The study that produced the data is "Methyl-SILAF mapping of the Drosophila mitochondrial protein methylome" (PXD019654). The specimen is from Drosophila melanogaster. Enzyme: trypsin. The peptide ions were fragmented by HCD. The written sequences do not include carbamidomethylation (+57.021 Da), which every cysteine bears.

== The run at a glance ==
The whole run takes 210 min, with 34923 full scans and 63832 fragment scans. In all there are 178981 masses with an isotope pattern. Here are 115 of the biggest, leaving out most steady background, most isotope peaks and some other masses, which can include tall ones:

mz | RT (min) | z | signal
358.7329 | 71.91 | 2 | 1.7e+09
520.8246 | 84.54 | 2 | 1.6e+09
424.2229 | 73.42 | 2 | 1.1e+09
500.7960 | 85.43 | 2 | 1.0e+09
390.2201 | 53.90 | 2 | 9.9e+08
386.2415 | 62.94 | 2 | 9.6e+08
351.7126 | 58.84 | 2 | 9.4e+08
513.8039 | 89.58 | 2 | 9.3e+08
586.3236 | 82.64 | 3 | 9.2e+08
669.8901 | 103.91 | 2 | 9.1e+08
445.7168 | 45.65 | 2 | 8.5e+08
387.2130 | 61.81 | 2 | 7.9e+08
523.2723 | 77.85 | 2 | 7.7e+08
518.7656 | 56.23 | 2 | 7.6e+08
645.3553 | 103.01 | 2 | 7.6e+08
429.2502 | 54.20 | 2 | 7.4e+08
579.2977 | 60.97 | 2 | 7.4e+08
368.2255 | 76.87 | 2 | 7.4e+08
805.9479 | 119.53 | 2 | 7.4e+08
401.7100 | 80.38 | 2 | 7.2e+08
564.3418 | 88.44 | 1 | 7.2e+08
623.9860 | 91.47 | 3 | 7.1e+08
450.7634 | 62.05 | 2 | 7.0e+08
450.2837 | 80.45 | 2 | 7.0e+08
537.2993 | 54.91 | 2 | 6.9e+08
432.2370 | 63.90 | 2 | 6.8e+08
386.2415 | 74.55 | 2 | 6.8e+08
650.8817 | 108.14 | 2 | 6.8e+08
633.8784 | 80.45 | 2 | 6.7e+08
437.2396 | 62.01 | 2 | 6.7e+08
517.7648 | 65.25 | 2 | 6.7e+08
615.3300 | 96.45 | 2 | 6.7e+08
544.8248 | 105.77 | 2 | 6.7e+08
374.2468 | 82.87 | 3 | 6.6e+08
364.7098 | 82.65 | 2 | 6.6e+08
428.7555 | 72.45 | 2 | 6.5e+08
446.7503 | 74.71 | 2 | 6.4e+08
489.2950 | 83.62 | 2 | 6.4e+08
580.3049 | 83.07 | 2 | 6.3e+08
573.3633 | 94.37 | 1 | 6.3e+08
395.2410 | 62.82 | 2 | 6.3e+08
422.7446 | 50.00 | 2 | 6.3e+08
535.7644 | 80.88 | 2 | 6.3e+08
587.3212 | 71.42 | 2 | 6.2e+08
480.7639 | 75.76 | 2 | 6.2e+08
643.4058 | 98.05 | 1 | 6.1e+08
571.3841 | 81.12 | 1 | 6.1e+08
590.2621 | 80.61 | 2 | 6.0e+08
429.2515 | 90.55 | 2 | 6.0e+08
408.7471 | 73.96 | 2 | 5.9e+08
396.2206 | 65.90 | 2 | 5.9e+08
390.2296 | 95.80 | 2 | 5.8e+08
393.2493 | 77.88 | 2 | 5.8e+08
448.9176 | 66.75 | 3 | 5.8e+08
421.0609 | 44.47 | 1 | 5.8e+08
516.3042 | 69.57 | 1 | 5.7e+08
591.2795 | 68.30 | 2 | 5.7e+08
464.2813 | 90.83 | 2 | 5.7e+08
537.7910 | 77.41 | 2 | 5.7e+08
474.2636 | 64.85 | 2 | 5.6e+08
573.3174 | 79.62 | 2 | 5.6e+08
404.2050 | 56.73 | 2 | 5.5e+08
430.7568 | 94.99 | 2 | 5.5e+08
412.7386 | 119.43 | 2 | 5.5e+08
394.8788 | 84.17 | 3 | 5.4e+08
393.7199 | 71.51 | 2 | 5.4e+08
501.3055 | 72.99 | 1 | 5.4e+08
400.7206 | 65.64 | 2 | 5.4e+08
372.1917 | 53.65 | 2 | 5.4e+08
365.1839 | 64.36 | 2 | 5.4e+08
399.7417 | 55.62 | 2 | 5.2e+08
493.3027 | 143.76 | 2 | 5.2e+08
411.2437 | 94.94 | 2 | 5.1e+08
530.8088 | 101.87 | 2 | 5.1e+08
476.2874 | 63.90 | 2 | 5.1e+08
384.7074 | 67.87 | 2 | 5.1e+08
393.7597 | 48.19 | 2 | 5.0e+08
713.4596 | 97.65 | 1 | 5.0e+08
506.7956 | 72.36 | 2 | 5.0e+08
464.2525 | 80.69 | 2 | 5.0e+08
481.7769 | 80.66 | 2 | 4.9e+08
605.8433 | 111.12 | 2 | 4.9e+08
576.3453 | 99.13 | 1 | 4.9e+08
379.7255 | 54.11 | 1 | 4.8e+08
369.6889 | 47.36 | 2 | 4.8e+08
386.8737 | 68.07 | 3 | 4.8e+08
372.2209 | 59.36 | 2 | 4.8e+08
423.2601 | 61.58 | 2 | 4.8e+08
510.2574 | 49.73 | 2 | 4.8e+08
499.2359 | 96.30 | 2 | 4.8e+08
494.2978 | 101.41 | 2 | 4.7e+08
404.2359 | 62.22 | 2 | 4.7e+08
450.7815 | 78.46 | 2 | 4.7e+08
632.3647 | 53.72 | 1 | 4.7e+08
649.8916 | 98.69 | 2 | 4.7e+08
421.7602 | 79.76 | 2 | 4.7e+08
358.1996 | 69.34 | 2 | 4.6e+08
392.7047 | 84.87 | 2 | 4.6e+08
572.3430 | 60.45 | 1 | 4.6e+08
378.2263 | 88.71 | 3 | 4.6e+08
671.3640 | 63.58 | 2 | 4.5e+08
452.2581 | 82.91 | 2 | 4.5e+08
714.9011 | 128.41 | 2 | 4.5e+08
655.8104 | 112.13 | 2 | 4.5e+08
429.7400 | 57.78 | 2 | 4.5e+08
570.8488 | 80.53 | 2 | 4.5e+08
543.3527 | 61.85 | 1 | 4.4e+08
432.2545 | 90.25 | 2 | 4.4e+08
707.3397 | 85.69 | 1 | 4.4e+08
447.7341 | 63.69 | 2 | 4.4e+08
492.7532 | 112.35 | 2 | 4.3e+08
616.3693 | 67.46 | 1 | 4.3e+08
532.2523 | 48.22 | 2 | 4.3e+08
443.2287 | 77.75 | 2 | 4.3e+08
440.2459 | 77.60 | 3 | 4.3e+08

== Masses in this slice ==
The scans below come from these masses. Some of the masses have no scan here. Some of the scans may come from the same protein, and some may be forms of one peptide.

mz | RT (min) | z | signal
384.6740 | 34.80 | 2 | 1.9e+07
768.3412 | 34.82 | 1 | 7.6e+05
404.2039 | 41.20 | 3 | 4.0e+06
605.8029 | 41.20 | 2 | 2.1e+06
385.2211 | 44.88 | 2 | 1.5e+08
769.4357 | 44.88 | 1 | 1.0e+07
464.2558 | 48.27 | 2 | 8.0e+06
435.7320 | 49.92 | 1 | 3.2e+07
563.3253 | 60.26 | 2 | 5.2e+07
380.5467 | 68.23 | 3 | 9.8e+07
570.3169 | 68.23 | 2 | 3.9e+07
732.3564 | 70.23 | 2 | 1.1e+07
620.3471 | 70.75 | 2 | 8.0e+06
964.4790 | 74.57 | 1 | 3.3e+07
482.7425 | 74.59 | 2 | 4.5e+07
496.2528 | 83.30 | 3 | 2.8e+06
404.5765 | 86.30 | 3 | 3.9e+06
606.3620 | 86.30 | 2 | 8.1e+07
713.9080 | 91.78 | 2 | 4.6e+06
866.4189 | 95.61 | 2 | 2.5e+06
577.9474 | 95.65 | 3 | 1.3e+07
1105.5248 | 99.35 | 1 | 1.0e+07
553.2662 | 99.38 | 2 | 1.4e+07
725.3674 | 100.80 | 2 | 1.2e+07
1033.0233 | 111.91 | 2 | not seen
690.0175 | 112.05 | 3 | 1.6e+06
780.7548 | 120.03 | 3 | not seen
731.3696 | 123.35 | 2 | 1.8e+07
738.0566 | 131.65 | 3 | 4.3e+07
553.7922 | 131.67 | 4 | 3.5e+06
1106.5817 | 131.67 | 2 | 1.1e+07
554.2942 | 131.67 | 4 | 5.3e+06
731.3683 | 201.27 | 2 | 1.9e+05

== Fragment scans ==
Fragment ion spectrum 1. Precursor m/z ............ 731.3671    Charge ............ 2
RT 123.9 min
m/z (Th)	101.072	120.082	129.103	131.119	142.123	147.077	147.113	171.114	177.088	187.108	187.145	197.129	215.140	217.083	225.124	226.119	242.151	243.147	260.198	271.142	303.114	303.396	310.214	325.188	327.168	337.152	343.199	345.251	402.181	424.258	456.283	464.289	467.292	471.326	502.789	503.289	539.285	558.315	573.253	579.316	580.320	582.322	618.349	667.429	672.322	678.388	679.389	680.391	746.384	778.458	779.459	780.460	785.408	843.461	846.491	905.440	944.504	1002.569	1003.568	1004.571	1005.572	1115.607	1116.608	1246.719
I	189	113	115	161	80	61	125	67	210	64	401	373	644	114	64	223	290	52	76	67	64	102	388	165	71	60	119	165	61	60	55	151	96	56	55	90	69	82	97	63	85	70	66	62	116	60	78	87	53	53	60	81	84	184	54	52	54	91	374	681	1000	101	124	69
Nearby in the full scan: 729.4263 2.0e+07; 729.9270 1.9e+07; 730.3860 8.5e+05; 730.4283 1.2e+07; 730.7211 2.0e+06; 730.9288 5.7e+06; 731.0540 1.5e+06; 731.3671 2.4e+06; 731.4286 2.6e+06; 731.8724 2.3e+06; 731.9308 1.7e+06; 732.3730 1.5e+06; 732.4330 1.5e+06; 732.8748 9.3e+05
Shortlist:
  TDVQEVIMGNVVSA: possible
What each peak is: 101.072 [imm(Q)] | 177.088 [y2] | 217.083 [b2] | 573.253 [b5] | 672.322 [b6] | 785.408 [b7]

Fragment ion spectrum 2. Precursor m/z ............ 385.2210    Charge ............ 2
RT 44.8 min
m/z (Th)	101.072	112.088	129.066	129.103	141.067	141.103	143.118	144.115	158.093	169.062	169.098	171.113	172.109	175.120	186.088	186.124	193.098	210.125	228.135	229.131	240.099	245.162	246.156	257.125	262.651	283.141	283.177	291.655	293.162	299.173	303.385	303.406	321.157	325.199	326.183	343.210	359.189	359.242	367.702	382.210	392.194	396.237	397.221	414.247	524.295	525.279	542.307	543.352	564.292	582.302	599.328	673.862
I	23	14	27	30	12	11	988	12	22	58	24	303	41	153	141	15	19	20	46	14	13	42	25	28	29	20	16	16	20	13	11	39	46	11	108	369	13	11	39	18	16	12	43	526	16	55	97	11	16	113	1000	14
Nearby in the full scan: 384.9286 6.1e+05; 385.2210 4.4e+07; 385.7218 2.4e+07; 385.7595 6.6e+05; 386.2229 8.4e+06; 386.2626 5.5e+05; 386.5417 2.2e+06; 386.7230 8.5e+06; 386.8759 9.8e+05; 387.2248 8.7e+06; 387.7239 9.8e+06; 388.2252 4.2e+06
Shortlist:
  GLGQAPAR: confident
What each peak is: 101.072 [imm(Q)] | 112.088 [imm(R-NH3)] | 141.103 [int AP-CO] | 143.118 [a2] | 158.093 [y1-NH3] | 169.098 [int AP] | 171.113 [b2] | 175.120 [y1] | 186.088 [int GQ] | 210.125 [b3-H2O] | 228.135 [b3] | 229.131 [y2-NH3] | 246.156 [y2] | 257.125 [int GQA] | 291.655 [y6-NH3 2+] | 299.173 [int LGQ] | 325.199 [y3-H2O] | 326.183 [y3-NH3] | 343.210 [y3] | 396.237 [y4-H2O] | 397.221 [y4-NH3] | 414.247 [y4] | 525.279 [y5-NH3] | 542.307 [y5] | 582.302 [y6-NH3] | 599.328 [y6]

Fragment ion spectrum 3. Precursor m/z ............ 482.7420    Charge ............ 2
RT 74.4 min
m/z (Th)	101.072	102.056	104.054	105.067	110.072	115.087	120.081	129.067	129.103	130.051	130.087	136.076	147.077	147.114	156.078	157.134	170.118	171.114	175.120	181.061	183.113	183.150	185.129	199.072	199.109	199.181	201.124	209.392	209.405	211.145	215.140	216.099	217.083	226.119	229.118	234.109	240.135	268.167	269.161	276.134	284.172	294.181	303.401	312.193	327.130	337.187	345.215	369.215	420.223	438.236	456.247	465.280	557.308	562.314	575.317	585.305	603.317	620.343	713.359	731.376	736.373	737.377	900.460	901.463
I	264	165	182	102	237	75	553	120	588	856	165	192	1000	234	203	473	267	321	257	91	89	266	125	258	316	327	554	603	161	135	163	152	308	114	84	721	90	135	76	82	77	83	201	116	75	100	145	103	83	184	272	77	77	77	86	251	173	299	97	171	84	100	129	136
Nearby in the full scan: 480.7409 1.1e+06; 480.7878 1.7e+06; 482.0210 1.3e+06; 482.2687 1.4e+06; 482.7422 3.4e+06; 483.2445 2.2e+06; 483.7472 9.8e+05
Shortlist:
  TPIGSFQSQ: confident
What each peak is: 101.072 [imm(Q)] | 120.081 [imm(F)] | 129.067 [y1-H2O] | 130.051 [y1-NH3] | 147.077 [y1] | 171.114 [a2] | 199.109 [b2] | 216.099 [y2-H2O] | 217.083 [y2-NH3] | 234.109 [y2] | 268.167 [int PIG] | 294.181 [b3-H2O] | 312.193 [b3] | 369.215 [b4] | 438.236 [b5-H2O] | 456.247 [b5] | 575.317 [a6] | 585.305 [b6-H2O] | 603.317 [b6] | 713.359 [b7-H2O] | 731.376 [b7]

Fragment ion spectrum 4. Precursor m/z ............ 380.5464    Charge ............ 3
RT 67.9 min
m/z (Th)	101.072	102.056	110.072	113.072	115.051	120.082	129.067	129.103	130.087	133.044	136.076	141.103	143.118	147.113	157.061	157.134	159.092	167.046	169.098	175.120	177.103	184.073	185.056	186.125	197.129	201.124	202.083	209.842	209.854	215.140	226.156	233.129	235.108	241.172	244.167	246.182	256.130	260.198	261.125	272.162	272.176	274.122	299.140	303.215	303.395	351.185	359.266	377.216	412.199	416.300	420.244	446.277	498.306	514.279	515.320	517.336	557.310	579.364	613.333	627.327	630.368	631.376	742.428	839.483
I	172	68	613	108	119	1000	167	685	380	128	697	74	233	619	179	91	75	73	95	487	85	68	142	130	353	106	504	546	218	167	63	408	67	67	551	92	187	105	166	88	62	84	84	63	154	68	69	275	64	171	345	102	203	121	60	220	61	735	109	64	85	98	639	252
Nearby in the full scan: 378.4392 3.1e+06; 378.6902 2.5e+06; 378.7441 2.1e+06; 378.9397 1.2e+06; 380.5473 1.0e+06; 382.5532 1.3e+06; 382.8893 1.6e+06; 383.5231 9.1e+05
Shortlist:
  SNVPYYLKR: confident
What each peak is: 136.076 [imm(Y)] | 175.120 [y1] | 184.073 [b2-H2O] | 185.056 [b2-NH3] | 202.083 [b2] | 303.215 [y2] | 416.300 [y3] | 420.244 [y6 2+] | 579.364 [y4] | 742.428 [y5] | 839.483 [y6]

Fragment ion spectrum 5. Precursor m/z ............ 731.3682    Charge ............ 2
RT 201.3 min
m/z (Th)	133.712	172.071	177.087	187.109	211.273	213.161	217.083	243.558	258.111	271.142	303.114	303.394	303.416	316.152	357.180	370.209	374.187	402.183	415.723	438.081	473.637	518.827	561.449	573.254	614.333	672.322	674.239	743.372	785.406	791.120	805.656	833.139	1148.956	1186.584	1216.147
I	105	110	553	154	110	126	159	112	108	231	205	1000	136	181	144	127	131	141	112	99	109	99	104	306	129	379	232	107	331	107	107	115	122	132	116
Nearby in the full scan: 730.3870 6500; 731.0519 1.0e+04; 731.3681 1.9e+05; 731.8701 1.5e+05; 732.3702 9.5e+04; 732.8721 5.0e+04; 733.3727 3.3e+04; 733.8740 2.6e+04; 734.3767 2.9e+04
Shortlist:
  TDVQEVIMGNVVSA: confident
What each peak is: 177.087 [y2] | 217.083 [b2] | 271.142 [int GNV] | 303.114 [int MGN] | 316.152 [b3] | 357.180 [int VQE] | 370.209 [int GNVV] | 402.183 [int MGNV] | 573.254 [b5] | 672.322 [b6] | 785.406 [b7] | 1186.584 [b11]

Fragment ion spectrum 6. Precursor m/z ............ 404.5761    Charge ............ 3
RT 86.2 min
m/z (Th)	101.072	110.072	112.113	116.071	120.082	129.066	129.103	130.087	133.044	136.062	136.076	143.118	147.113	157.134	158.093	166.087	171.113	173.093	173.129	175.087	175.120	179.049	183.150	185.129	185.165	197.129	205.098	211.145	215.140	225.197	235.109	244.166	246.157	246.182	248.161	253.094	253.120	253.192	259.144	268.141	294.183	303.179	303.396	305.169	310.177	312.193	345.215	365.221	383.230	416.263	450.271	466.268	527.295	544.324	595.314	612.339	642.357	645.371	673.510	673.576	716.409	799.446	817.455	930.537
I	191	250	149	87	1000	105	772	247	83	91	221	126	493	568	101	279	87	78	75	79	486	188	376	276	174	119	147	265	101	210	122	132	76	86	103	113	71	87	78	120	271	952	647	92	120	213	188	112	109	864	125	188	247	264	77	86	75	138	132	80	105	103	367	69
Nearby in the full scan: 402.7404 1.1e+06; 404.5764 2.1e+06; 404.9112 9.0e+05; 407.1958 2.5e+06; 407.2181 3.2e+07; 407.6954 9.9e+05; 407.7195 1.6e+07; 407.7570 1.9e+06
Shortlist:
  LAPLTATQLGAR: confident
What each peak is: 101.072 [imm(Q)] | 157.134 [a2] | 158.093 [y1-NH3] | 175.120 [y1] | 185.129 [b2] | 246.157 [y2] | 294.183 [int PLT-H2O] | 303.179 [y3] | 312.193 [int PLT] | 383.230 [int APLT] | 416.263 [y4] | 527.295 [y5-NH3] | 544.324 [y5] | 612.339 [int PLTATQ] | 645.371 [y6] | 716.409 [y7] | 799.446 [y8-H2O] | 817.455 [y8] | 930.537 [y9]

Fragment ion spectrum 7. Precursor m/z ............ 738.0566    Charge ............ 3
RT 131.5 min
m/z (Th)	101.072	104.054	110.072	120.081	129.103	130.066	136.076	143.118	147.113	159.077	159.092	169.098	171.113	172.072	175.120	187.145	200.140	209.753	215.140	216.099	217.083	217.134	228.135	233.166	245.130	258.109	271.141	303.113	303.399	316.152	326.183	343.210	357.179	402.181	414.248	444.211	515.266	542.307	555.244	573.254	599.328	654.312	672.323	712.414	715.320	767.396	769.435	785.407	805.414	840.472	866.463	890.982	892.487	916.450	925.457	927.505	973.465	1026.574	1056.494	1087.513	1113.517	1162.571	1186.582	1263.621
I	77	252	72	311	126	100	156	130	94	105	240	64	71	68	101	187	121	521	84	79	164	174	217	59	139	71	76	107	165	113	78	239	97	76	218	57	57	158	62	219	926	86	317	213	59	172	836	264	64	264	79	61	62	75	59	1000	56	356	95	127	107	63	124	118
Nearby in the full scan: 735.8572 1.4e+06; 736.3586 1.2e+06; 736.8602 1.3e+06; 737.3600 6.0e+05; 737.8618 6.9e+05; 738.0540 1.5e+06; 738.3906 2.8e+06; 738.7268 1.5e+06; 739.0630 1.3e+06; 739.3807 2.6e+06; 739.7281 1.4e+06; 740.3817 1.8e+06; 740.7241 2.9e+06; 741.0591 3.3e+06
Relative to scan 5, the neutral mass is about 750.43 Da heavier. Recurring here: that scan's b2, b3, b5, b6, b7 and b11. Shifted by that mass: scan 5's y2 to 927.505 (y10 here).
Shortlist:
  TDVQEVIMGNVVSAGLGQAPAR: confident
What each peak is: 101.072 [imm(Q)] | 104.054 [imm(M)] | 143.118 [int GL-CO] | 159.077 [int SA] | 169.098 [int AP] | 171.113 [int GL] | 172.072 [int GN] | 175.120 [y1] | 200.140 [int VQ-CO] | 216.099 [int SAG] | 217.083 [b2] | 228.135 [int VQ] | 258.109 [int QE] | 271.141 [int GNV] | 303.113 [int MGN] | 316.152 [b3] | 326.183 [y3-NH3] | 343.210 [y3] | 357.179 [int VQE] | 402.181 [int MGNV] | 414.248 [y4] | 444.211 [b4] | 542.307 [y5] | 555.244 [b5-H2O] | 573.254 [b5] | 599.328 [y6] | 654.312 [b6-H2O] | 672.323 [b6] | 712.414 [y7] | 767.396 [b7-H2O] | 769.435 [y8] | 785.407 [b7] | 840.472 [y9] | 916.450 [b8] | 927.505 [y10] | 973.465 [b9] | 1026.574 [y11] | 1087.513 [b10] | 1186.582 [b11]

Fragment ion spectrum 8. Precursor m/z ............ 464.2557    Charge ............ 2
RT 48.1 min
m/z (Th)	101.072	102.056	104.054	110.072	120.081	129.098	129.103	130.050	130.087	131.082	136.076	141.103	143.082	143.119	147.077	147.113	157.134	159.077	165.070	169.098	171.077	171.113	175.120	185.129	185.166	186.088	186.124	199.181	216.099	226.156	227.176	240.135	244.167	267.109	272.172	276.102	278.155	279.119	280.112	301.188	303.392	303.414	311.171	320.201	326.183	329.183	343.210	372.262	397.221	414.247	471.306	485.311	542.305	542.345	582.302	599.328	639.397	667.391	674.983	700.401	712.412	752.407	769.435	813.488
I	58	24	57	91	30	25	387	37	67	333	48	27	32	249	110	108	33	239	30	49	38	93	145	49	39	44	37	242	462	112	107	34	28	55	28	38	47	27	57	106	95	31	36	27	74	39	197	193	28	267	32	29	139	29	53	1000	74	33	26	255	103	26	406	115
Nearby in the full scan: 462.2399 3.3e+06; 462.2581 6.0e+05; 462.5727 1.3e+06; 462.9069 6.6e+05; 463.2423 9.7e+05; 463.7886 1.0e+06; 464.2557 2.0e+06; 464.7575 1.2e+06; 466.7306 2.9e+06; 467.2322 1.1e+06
Relative to scan 2, the neutral mass is about 158.07 Da heavier. The peaks in common include scan 2's y1, y3, y4, y5 and y6. Shifted by that mass: that scan's b2 to 329.183 (b4 here).
Shortlist:
  SAGLGQAPAR: confident
What each peak is: 101.072 [imm(Q)] | 131.082 [a2] | 141.103 [int AP-CO] | 143.119 [int GL-CO] | 159.077 [b2] | 169.098 [int AP] | 171.113 [int GL] | 175.120 [y1] | 186.088 [int GQ] | 216.099 [b3] | 240.135 [int APA] | 301.188 [a4] | 311.171 [b4-H2O] | 326.183 [y3-NH3] | 329.183 [b4] | 343.210 [y3] | 397.221 [y4-NH3] | 414.247 [y4] | 542.305 [y5] | 582.302 [y6-NH3] | 599.328 [y6] | 712.412 [y7] | 752.407 [y8-NH3] | 769.435 [y8]

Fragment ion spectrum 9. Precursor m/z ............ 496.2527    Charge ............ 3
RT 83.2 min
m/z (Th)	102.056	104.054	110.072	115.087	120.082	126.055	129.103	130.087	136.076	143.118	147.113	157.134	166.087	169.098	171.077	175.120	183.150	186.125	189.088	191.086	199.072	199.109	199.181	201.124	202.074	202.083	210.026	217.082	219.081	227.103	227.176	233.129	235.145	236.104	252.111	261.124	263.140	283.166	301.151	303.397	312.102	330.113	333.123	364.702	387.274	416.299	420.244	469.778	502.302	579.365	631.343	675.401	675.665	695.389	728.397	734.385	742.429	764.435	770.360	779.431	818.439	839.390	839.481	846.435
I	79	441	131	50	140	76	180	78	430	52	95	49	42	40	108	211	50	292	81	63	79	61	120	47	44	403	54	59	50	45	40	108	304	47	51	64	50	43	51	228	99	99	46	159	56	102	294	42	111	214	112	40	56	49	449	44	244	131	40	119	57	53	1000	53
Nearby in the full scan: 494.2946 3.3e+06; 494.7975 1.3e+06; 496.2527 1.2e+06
Against scan 4, the neutral mass is about 347.12 Da heavier. Shared peaks include that scan's y1, y3, y4, y5, y6 and y6 2+.
Shortlist:
  ESMSNVPYYLKR: confident
What each peak is: 102.056 [a1] | 104.054 [imm(M)] | 136.076 [imm(Y)] | 175.120 [y1] | 189.088 [a2] | 191.086 [int SM-CO] | 199.072 [b2-H2O] | 202.083 [int SN] | 217.082 [b2] | 219.081 [int SM] | 233.129 [int PY-CO] | 261.124 [int PY] | 301.151 [int SNV] | 330.113 [b3-H2O] | 333.123 [int MSN] | 416.299 [y3] | 420.244 [y6 2+] | 469.778 [y7 2+] | 579.365 [y4] | 742.429 [y5] | 839.481 [y6]

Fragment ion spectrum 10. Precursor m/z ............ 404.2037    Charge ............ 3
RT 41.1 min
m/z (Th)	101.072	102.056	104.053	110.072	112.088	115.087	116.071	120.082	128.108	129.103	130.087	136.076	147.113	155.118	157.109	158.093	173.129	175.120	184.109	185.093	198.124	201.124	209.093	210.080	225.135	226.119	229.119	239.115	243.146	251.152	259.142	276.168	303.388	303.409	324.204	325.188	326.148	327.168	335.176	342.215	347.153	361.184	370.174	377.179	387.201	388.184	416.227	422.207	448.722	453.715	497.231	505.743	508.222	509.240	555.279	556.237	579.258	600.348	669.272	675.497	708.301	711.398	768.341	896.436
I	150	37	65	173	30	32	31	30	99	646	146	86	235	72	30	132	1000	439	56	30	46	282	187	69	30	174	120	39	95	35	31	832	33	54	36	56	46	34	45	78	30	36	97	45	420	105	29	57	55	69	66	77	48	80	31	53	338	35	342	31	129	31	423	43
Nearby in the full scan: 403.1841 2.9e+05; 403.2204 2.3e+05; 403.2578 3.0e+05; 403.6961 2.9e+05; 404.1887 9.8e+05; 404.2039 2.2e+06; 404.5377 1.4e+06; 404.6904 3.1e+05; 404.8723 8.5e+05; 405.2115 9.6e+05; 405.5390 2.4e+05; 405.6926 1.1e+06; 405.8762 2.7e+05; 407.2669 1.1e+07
Shortlist:
  TVNKVCSSGMK: confident
What each peak is: 104.053 [imm(M)] | 129.103 [y1-H2O] | 130.087 [y1-NH3] | 147.113 [y1] | 173.129 [a2] | 201.124 [b2] | 335.176 [y3] | 342.215 [int VNK] | 422.207 [y4] | 448.722 [y8 2+] | 497.231 [y9-NH3 2+] | 505.743 [y9 2+] | 509.240 [y5] | 555.279 [y10 2+] | 669.272 [y6] | 768.341 [y7] | 896.436 [y8]

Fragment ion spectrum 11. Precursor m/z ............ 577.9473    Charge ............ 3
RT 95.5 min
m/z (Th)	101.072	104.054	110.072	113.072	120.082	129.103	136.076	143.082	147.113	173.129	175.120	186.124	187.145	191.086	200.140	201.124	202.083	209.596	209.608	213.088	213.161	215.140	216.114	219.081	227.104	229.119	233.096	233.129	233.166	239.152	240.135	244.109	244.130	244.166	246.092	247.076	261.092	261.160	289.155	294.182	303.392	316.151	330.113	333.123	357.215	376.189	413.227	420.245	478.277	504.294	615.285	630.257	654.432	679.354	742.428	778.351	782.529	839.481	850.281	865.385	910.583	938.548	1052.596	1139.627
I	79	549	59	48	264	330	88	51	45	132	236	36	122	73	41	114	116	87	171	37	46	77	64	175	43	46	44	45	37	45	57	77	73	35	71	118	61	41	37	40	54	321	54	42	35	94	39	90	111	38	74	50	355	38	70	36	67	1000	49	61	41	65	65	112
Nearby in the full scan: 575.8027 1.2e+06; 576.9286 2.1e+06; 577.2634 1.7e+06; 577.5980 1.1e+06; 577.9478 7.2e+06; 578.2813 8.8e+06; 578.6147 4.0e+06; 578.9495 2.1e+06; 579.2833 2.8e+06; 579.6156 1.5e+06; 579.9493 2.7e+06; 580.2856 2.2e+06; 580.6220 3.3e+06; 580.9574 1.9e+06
Against scan 9, this peptide measures about 245.08 Da heavier. Recurring here: that scan's y1, y5, y6 and y6 2+.
Shortlist:
  GGMESMSNVPYYLKR: confident
What each peak is: 104.054 [imm(M)] | 136.076 [imm(Y)] | 175.120 [y1] | 200.140 [y3-NH3 2+] | 246.092 [b3] | 333.123 [int MSN] | 420.245 [y6 2+] | 679.354 [y11 2+] | 742.428 [y5] | 839.481 [y6] | 938.548 [y7] | 1052.596 [y8] | 1139.627 [y9]

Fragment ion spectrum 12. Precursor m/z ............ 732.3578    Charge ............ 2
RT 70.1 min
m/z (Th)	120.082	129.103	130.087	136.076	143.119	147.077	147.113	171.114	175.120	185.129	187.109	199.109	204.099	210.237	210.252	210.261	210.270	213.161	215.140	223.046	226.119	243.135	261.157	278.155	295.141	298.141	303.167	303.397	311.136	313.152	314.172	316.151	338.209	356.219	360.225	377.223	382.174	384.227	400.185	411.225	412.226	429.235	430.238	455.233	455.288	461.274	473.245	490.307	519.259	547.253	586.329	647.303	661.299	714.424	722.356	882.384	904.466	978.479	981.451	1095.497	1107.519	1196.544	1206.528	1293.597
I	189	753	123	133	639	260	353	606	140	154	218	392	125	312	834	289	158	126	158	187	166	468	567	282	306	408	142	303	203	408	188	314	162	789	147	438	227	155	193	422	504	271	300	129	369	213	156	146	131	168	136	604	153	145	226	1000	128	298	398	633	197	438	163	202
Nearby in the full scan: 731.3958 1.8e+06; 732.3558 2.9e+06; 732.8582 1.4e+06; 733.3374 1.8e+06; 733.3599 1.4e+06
Shortlist:
  GLPTNVCCTTVNK: confident
What each peak is: 129.103 [y1-H2O] | 130.087 [y1-NH3] | 143.119 [a2] | 147.113 [y1] | 171.114 [b2] | 261.157 [y2] | 295.141 [int PTN-H2O] | 313.152 [int PTN] | 360.225 [y3] | 461.274 [y4] | 647.303 [y11 2+] | 722.356 [y6] | 882.384 [y7] | 981.451 [y8] | 1095.497 [y9] | 1196.544 [y10] | 1293.597 [y11]

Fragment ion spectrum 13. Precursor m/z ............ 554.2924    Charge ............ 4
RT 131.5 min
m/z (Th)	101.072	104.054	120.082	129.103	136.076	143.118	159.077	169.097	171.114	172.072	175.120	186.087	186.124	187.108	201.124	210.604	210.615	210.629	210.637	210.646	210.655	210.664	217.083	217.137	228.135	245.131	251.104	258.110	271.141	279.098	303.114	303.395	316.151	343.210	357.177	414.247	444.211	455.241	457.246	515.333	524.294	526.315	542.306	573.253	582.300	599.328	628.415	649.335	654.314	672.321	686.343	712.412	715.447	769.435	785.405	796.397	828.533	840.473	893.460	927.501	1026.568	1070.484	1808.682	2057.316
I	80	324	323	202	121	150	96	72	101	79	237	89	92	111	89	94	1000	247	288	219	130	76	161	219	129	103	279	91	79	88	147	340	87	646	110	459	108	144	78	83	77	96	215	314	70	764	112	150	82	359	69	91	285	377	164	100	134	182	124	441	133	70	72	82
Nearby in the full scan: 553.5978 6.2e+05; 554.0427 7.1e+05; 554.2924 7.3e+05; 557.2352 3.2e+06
Shortlist:
  TDVQEVIMGNVVSAGLGQAPAR with an M+2 precursor: likely
  TDVQEVIMGN[Deamidated]VVSAGLGQAPAR with an M+1 precursor: unlikely
Deamidation and a 13C precursor both add about 1 Da.
What each peak is, assuming the first: 101.072 [imm(Q)] | 104.054 [imm(M)] | 143.118 [int GL-CO] | 159.077 [int SA] | 169.097 [int AP] | 171.114 [int GL] | 172.072 [int GN] | 175.120 [y1] | 186.087 [int GQ] | 187.108 [int VS] | 217.083 [b2] | 217.137 [int IM-CO] | 228.135 [int VQ] | 245.131 [int IM] | 258.110 [int QE] | 271.141 [int GNV] | 303.114 [int MGN] | 316.151 [b3] | 343.210 [y3] | 357.177 [int VQE] | 414.247 [y4] | 444.211 [b4] | 542.306 [y5] | 573.253 [b5] | 582.300 [y6-NH3] | 599.328 [y6] | 654.314 [b6-H2O] | 672.321 [b6] | 712.412 [y7] | 769.435 [y8] | 785.405 [b7] | 840.473 [y9] | 927.501 [y10] | 1026.568 [y11] | 1070.484 [b10-NH3]

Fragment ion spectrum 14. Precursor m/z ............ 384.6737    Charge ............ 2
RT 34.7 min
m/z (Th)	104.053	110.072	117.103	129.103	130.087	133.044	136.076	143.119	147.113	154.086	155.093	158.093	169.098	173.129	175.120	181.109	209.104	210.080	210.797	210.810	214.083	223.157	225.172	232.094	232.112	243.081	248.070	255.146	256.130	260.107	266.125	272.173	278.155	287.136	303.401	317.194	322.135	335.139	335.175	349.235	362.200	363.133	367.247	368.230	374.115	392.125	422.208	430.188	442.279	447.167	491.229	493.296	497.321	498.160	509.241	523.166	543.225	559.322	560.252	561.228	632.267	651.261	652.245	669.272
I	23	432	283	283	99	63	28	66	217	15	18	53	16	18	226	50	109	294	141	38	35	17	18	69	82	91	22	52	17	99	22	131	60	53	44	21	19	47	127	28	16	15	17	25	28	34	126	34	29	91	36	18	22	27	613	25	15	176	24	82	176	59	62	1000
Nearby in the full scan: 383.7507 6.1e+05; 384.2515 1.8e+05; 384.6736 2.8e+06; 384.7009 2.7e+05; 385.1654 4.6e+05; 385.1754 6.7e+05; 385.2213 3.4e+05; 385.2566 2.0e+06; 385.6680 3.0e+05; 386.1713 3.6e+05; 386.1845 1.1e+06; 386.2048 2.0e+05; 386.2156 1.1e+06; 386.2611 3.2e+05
Against scan 10, this peptide measures about 442.26 Da lighter. Shared peaks include scan 10's y1, y3, y4, y5 and y6.
Shortlist:
  VCSSGMK: confident
What each peak is: 104.053 [imm(M)] | 129.103 [y1-H2O] | 130.087 [y1-NH3] | 133.044 [imm(C(cam))] | 147.113 [y1] | 214.083 [int SSG-H2O] | 232.094 [int SSG] | 232.112 [a2] | 248.070 [int CS] | 260.107 [b2] | 278.155 [y2] | 335.139 [y6 2+] | 335.175 [y3] | 363.133 [int SSGM] | 392.125 [int CSSG] | 422.208 [y4] | 491.229 [y5-H2O] | 509.241 [y5] | 651.261 [y6-H2O] | 652.245 [y6-NH3] | 669.272 [y6]

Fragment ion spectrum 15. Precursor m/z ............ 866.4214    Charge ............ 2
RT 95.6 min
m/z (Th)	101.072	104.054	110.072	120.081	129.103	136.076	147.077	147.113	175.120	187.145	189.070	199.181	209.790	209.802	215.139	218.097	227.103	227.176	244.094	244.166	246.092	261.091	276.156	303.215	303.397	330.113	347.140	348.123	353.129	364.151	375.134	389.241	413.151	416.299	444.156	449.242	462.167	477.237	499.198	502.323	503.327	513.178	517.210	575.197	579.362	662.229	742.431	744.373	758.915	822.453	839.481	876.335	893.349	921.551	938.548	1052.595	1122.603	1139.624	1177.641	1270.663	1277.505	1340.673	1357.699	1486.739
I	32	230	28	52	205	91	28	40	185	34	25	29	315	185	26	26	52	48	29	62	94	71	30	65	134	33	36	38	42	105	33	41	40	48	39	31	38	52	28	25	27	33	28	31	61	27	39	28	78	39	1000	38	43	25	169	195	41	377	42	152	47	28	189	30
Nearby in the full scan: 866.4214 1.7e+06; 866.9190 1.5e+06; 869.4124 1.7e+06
The same neutral mass as scan 11, in a different charge state and at about the same time. The peaks in common include that scan's b3, y1, y5, y6, y7, y8 and y9.
Shortlist:
  GGMESMSNVPYYLKR: confident
What each peak is: 104.054 [imm(M)] | 136.076 [imm(Y)] | 175.120 [y1] | 189.070 [int GM] | 218.097 [a3] | 246.092 [b3] | 261.091 [int ME] | 303.215 [y2] | 330.113 [int MES-H2O] | 347.140 [a4] | 348.123 [int MES] | 375.134 [b4] | 416.299 [y3] | 444.156 [b5-H2O] | 462.167 [b5] | 575.197 [b6-H2O] | 579.362 [y4] | 662.229 [b7-H2O] | 742.431 [y5] | 822.453 [y6-NH3] | 839.481 [y6] | 893.349 [b9] | 938.548 [y7] | 1052.595 [y8] | 1122.603 [y9-NH3] | 1139.624 [y9] | 1270.663 [y10] | 1340.673 [y11-NH3] | 1357.699 [y11] | 1486.739 [y12]

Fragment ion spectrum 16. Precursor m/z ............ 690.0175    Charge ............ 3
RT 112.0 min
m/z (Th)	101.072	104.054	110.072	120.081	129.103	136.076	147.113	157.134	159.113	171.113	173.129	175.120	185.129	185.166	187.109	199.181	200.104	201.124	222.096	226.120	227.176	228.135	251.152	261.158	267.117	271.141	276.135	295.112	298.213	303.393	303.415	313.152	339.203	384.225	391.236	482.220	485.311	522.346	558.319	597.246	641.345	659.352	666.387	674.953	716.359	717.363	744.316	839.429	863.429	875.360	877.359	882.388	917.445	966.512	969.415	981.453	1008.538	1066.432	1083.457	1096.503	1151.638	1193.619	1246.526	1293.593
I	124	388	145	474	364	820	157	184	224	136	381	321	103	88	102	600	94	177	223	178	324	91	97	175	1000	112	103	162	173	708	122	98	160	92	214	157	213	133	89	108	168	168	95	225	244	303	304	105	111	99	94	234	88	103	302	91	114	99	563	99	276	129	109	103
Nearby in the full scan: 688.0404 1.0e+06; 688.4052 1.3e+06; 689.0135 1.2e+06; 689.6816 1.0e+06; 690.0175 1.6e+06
Shortlist:
  QAAIFAGLPTNVCCTTVNK with an M+3 precursor: probable
What each peak is: 101.072 [a1] | 120.081 [imm(F)] | 129.103 [y1-H2O] | 147.113 [y1] | 200.104 [b2] | 261.158 [y2] | 271.141 [b3] | 384.225 [b4] | 482.220 [y8-H2O 2+] | 641.345 [b7-H2O] | 659.352 [b7] | 882.388 [y7] | 981.453 [y8] | 1293.593 [y11]

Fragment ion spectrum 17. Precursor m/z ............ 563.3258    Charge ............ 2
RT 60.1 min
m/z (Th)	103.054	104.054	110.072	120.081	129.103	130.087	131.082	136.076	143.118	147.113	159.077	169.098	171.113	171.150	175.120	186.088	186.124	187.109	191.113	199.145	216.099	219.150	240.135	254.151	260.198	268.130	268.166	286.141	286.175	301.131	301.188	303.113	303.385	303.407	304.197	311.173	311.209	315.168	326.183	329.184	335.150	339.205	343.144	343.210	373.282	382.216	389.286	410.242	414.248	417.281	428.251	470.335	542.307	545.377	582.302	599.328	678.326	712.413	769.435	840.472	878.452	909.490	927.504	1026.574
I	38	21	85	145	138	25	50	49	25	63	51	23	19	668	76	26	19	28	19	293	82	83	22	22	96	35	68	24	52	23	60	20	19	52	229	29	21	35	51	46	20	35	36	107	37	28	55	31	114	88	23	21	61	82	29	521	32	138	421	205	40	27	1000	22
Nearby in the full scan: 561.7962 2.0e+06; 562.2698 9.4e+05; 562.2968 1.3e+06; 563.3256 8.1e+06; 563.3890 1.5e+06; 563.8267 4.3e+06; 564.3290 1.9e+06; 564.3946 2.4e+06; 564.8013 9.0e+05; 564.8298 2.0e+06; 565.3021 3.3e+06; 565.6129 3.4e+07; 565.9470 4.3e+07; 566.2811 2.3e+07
Compared with scan 8, the neutral mass is about 198.14 Da heavier. Shared peaks include scan 8's y1, y3, y4, y5, y6, y7 and y8.
Shortlist:
  VVSAGLGQAPAR: confident
What each peak is: 131.082 [int SA-CO] | 143.118 [int GL-CO] | 159.077 [int SA] | 169.098 [int AP] | 171.113 [int GL] | 171.150 [a2] | 175.120 [y1] | 186.088 [int GQ] | 187.109 [int VS] | 199.145 [b2] | 216.099 [int SAG] | 240.135 [int APA] | 268.166 [b3-H2O] | 286.175 [b3] | 315.168 [int VSAG] | 326.183 [y3-NH3] | 329.184 [int SAGL] | 339.205 [b4-H2O] | 343.210 [y3] | 414.248 [y4] | 542.307 [y5] | 582.302 [y6-NH3] | 599.328 [y6] | 712.413 [y7] | 769.435 [y8] | 840.472 [y9] | 909.490 [y10-H2O] | 927.504 [y10] | 1026.574 [y11]

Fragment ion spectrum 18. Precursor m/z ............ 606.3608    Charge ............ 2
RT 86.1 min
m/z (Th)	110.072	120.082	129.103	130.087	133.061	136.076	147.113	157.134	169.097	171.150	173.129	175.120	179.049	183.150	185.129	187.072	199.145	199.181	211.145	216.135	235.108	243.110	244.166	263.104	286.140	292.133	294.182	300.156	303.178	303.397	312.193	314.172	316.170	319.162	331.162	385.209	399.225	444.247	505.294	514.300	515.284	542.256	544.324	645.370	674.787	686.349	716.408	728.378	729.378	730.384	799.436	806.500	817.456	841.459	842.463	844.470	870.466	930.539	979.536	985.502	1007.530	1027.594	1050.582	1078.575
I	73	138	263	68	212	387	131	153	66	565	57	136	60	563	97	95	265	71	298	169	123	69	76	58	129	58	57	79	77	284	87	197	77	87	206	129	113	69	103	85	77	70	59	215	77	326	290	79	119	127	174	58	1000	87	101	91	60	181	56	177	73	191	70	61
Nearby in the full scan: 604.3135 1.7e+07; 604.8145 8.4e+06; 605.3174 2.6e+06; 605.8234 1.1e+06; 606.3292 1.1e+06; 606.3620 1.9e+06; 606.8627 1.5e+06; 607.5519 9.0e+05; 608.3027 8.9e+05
Same neutral mass as scan 6, in a different charge state and at about the same time. Shared peaks include scan 6's b2, y1, y3, y5, y6, y7, y8 and y9.
Shortlist:
  LAPLTATQLGAR: confident
What each peak is: 157.134 [a2] | 175.120 [y1] | 185.129 [b2] | 294.182 [int PLT-H2O] | 303.178 [y3] | 312.193 [int PLT] | 505.294 [y10-H2O 2+] | 514.300 [y10 2+] | 544.324 [y5] | 645.370 [y6] | 716.408 [y7] | 817.456 [y8] | 930.539 [y9] | 1027.594 [y10]

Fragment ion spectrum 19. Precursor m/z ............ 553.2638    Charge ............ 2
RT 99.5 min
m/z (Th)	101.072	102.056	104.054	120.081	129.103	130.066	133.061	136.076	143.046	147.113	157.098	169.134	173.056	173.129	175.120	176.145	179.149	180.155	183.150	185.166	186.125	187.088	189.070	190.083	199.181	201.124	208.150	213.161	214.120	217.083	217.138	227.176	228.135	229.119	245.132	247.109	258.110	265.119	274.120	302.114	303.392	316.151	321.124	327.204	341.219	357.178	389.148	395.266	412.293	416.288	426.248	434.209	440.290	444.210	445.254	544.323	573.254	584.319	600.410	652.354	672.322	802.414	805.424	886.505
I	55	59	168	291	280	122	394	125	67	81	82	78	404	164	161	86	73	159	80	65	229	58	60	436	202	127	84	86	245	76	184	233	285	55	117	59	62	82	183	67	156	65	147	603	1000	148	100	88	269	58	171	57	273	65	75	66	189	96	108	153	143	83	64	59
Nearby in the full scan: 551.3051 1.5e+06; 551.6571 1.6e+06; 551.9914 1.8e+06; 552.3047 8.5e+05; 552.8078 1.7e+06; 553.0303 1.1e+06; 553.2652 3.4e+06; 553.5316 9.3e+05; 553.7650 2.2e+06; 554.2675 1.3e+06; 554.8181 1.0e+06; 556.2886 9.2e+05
Compared with scan 5, this peptide measures about 356.21 Da lighter. Shared peaks include scan 5's b2, b3, b5 and b6.
Shortlist:
  TDVQEVIMGN: confident
What each peak is: 101.072 [imm(Q)] | 102.056 [imm(E)] | 104.054 [imm(M)] | 133.061 [y1] | 173.056 [y2-NH3] | 190.083 [y2] | 217.083 [b2] | 316.151 [b3] | 321.124 [y3] | 357.178 [int VQE] | 434.209 [y4] | 444.210 [b4] | 573.254 [b5] | 672.322 [b6]

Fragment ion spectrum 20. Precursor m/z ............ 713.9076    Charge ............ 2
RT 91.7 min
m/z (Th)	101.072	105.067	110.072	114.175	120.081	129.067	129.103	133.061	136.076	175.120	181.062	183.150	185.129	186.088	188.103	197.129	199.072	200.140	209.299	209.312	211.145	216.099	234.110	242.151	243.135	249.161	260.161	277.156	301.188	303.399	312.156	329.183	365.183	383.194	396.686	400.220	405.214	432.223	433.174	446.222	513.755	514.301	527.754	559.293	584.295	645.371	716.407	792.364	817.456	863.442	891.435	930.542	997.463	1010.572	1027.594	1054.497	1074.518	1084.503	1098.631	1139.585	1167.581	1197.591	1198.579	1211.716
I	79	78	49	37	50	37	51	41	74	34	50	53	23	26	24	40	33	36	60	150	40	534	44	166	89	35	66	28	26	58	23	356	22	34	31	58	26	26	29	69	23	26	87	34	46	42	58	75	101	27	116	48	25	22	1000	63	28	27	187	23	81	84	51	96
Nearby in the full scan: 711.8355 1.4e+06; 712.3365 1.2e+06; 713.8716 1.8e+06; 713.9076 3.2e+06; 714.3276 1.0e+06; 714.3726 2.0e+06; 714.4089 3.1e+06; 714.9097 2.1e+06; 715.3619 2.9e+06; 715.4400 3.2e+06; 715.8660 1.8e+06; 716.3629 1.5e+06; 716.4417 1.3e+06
Relative to scan 18, this peptide measures about 215.09 Da heavier. Recurring here: scan 18's y1, y6, y7, y8, y9, y10 and y10 2+. Moved by the same mass: scan 18's b2 to 400.220 (b4 here).
Shortlist:
  SQLAPLTATQLGAR: confident
What each peak is: 101.072 [imm(Q)] | 129.067 [int GA] | 175.120 [y1] | 183.150 [int PL-CO] | 185.129 [int LA] | 188.103 [a2] | 199.072 [b2-NH3] | 211.145 [int PL] | 216.099 [b2] | 242.151 [int QL] | 301.188 [a3] | 312.156 [b3-NH3] | 329.183 [b3] | 383.194 [b4-NH3] | 400.220 [b4] | 514.301 [y10 2+] | 645.371 [y6] | 716.407 [y7] | 817.456 [y8] | 930.542 [y9] | 1010.572 [y10-NH3] | 1027.594 [y10] | 1098.631 [y11] | 1211.716 [y12]

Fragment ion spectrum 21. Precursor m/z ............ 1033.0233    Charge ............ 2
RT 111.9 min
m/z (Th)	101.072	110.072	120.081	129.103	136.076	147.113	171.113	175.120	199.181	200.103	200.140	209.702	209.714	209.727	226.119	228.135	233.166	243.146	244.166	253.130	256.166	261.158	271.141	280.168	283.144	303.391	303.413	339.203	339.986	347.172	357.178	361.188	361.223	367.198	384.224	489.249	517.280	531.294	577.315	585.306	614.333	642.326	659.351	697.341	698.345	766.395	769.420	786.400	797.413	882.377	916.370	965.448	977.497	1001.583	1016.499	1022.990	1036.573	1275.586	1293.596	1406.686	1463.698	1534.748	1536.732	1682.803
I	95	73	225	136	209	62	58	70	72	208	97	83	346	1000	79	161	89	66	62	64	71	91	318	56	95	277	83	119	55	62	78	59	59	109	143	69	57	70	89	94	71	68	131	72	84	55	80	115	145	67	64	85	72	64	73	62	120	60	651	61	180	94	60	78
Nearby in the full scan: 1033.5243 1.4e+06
Relative to scan 12, this peptide measures about 601.33 Da heavier. Shared peaks include scan 12's y1, y2, y7 and y11.
Shortlist:
  QAAIFAGLPTNVCCTTVNK: confident
What each peak is: 101.072 [a1] | 120.081 [imm(F)] | 129.103 [y1-H2O] | 147.113 [y1] | 200.103 [b2] | 243.146 [a3] | 253.130 [b3-H2O] | 256.166 [int AAI] | 261.158 [y2] | 271.141 [b3] | 339.203 [int AGLP] | 367.198 [b4-NH3] | 384.224 [b4] | 531.294 [b5] | 585.306 [b6-NH3] | 642.326 [b7-NH3] | 659.351 [b7] | 882.377 [y7] | 1275.586 [y11-H2O] | 1293.596 [y11] | 1406.686 [y12] | 1463.698 [y13] | 1534.748 [y14]

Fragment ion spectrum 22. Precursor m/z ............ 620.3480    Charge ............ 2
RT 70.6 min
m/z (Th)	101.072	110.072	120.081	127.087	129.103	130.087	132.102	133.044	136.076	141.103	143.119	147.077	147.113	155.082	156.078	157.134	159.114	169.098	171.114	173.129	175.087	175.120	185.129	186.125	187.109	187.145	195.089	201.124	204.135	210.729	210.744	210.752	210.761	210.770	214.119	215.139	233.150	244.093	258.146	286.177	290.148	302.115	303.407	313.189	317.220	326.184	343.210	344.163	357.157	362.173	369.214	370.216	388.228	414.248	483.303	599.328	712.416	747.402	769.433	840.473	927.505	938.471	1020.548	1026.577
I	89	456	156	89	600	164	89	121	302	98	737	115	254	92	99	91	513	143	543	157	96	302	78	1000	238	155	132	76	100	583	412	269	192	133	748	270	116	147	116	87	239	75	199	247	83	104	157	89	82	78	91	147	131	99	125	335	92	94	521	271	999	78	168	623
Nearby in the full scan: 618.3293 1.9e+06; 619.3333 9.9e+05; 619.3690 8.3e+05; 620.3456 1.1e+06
Relative to scan 17, this peptide measures about 114.04 Da heavier. Shared peaks include scan 17's y3, y4, y6, y7, y8, y9, y10 and y11. Shifted by that mass: scan 17's b2 to 313.189 (b3 here).
Shortlist:
  NVVSAGLGQAPAR: confident
What each peak is: 101.072 [imm(Q)] | 175.120 [y1] | 186.125 [a2] | 214.119 [b2] | 258.146 [int VSA] | 286.177 [int VVS] | 313.189 [b3] | 326.184 [y3-NH3] | 343.210 [y3] | 414.248 [y4] | 599.328 [y6] | 712.416 [y7] | 769.433 [y8] | 840.473 [y9] | 927.505 [y10] | 1026.577 [y11]

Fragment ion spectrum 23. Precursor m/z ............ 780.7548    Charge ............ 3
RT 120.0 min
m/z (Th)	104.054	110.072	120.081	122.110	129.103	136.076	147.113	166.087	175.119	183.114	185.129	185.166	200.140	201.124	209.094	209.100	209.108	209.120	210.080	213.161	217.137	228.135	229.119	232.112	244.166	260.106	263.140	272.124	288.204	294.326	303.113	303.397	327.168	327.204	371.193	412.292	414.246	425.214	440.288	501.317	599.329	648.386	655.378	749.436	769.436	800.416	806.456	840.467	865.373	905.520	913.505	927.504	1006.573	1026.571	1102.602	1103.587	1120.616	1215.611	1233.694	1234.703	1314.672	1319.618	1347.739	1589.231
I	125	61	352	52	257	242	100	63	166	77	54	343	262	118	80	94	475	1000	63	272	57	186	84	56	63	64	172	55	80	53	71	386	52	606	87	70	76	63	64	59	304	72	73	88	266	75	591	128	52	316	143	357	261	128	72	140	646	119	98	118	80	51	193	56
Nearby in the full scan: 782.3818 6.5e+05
Relative to scan 7, this peptide measures about 128.09 Da heavier. Shared peaks include that scan's y1, y4, y6, y8, y9, y10 and y11. Shifted by that mass: that scan's b6 to 800.416 (b7 here), b7 to 913.505 (b8 here), b10 to 1215.611 (b11 here), b11 to 1314.672 (b12 here).
Shortlist:
  KTDVQEVIMGNVVSAGLGQAPAR: probable
What each peak is: 104.054 [imm(M)] | 175.119 [y1] | 263.140 [y5-NH3 2+] | 327.168 [b3-H2O] | 414.246 [y4] | 599.329 [y6] | 769.436 [y8] | 800.416 [b7] | 840.467 [y9] | 913.505 [b8] | 927.504 [y10] | 1026.571 [y11] | 1215.611 [b11] | 1314.672 [b12]

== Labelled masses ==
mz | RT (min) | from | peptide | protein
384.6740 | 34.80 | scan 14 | VCSSGMK | Acat1
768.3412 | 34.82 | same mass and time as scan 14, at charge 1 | VCSSGMK | Acat1
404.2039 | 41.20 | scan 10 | TVNKVCSSGMK | Acat1
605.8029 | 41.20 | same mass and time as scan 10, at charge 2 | TVNKVCSSGMK | Acat1
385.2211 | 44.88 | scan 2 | GLGQAPAR | Acat1
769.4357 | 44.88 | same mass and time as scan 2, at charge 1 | GLGQAPAR | Acat1
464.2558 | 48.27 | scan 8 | SAGLGQAPAR | Acat1
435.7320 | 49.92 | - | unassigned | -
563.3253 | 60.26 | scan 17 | VVSAGLGQAPAR | Acat1
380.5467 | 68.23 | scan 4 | SNVPYYLKR | Acat1
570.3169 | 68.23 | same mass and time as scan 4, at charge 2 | SNVPYYLKR | Acat1
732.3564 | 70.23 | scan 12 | GLPTNVCCTTVNK | Acat1
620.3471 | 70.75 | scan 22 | NVVSAGLGQAPAR | Acat1
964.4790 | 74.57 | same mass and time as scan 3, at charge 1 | TPIGSFQSQ | Acat1
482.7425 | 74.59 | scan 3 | TPIGSFQSQ | Acat1
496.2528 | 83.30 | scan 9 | ESMSNVPYYLKR | Acat1
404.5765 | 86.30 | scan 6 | LAPLTATQLGAR | Acat1
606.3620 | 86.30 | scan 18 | LAPLTATQLGAR | Acat1
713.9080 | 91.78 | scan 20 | SQLAPLTATQLGAR | Acat1
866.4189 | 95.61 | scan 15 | GGMESMSNVPYYLKR | Acat1
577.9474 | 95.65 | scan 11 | GGMESMSNVPYYLKR | Acat1
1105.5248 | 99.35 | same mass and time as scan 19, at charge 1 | TDVQEVIMGN | Acat1
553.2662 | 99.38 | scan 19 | TDVQEVIMGN | Acat1
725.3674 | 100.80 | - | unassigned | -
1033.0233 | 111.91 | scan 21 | QAAIFAGLPTNVCCTTVNK | Acat1
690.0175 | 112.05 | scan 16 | QAAIFAGLPTNVCCTTVNK with an M+3 precursor | Acat1
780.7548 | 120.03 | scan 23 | KTDVQEVIMGNVVSAGLGQAPAR | Acat1
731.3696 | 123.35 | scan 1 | TDVQEVIMGNVVSA (uncertain) | Acat1, if the peptide is right
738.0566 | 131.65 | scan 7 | TDVQEVIMGNVVSAGLGQAPAR | Acat1
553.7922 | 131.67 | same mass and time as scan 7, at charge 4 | TDVQEVIMGNVVSAGLGQAPAR | Acat1
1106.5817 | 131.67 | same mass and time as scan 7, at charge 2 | TDVQEVIMGNVVSAGLGQAPAR | Acat1
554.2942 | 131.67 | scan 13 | TDVQEVIMGNVVSAGLGQAPAR with an M+2 precursor (uncertain) | Acat1
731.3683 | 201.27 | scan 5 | TDVQEVIMGNVVSA | Acat1

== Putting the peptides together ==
- Scans 2, 3, 4, 5, 6, 7, 8, 9, 10, 11, 12, 13, 14, 15, 16, 17, 18, 19, 20, 21, 22 and 23: 18 peptides of Acetyl-CoA acetyltransferase 1, isoform A (Acat1, Q9W3N9). These scans cover residues 33-53, 66-114 and 134-148 of its 410 residues. Scan 1 may belong here too.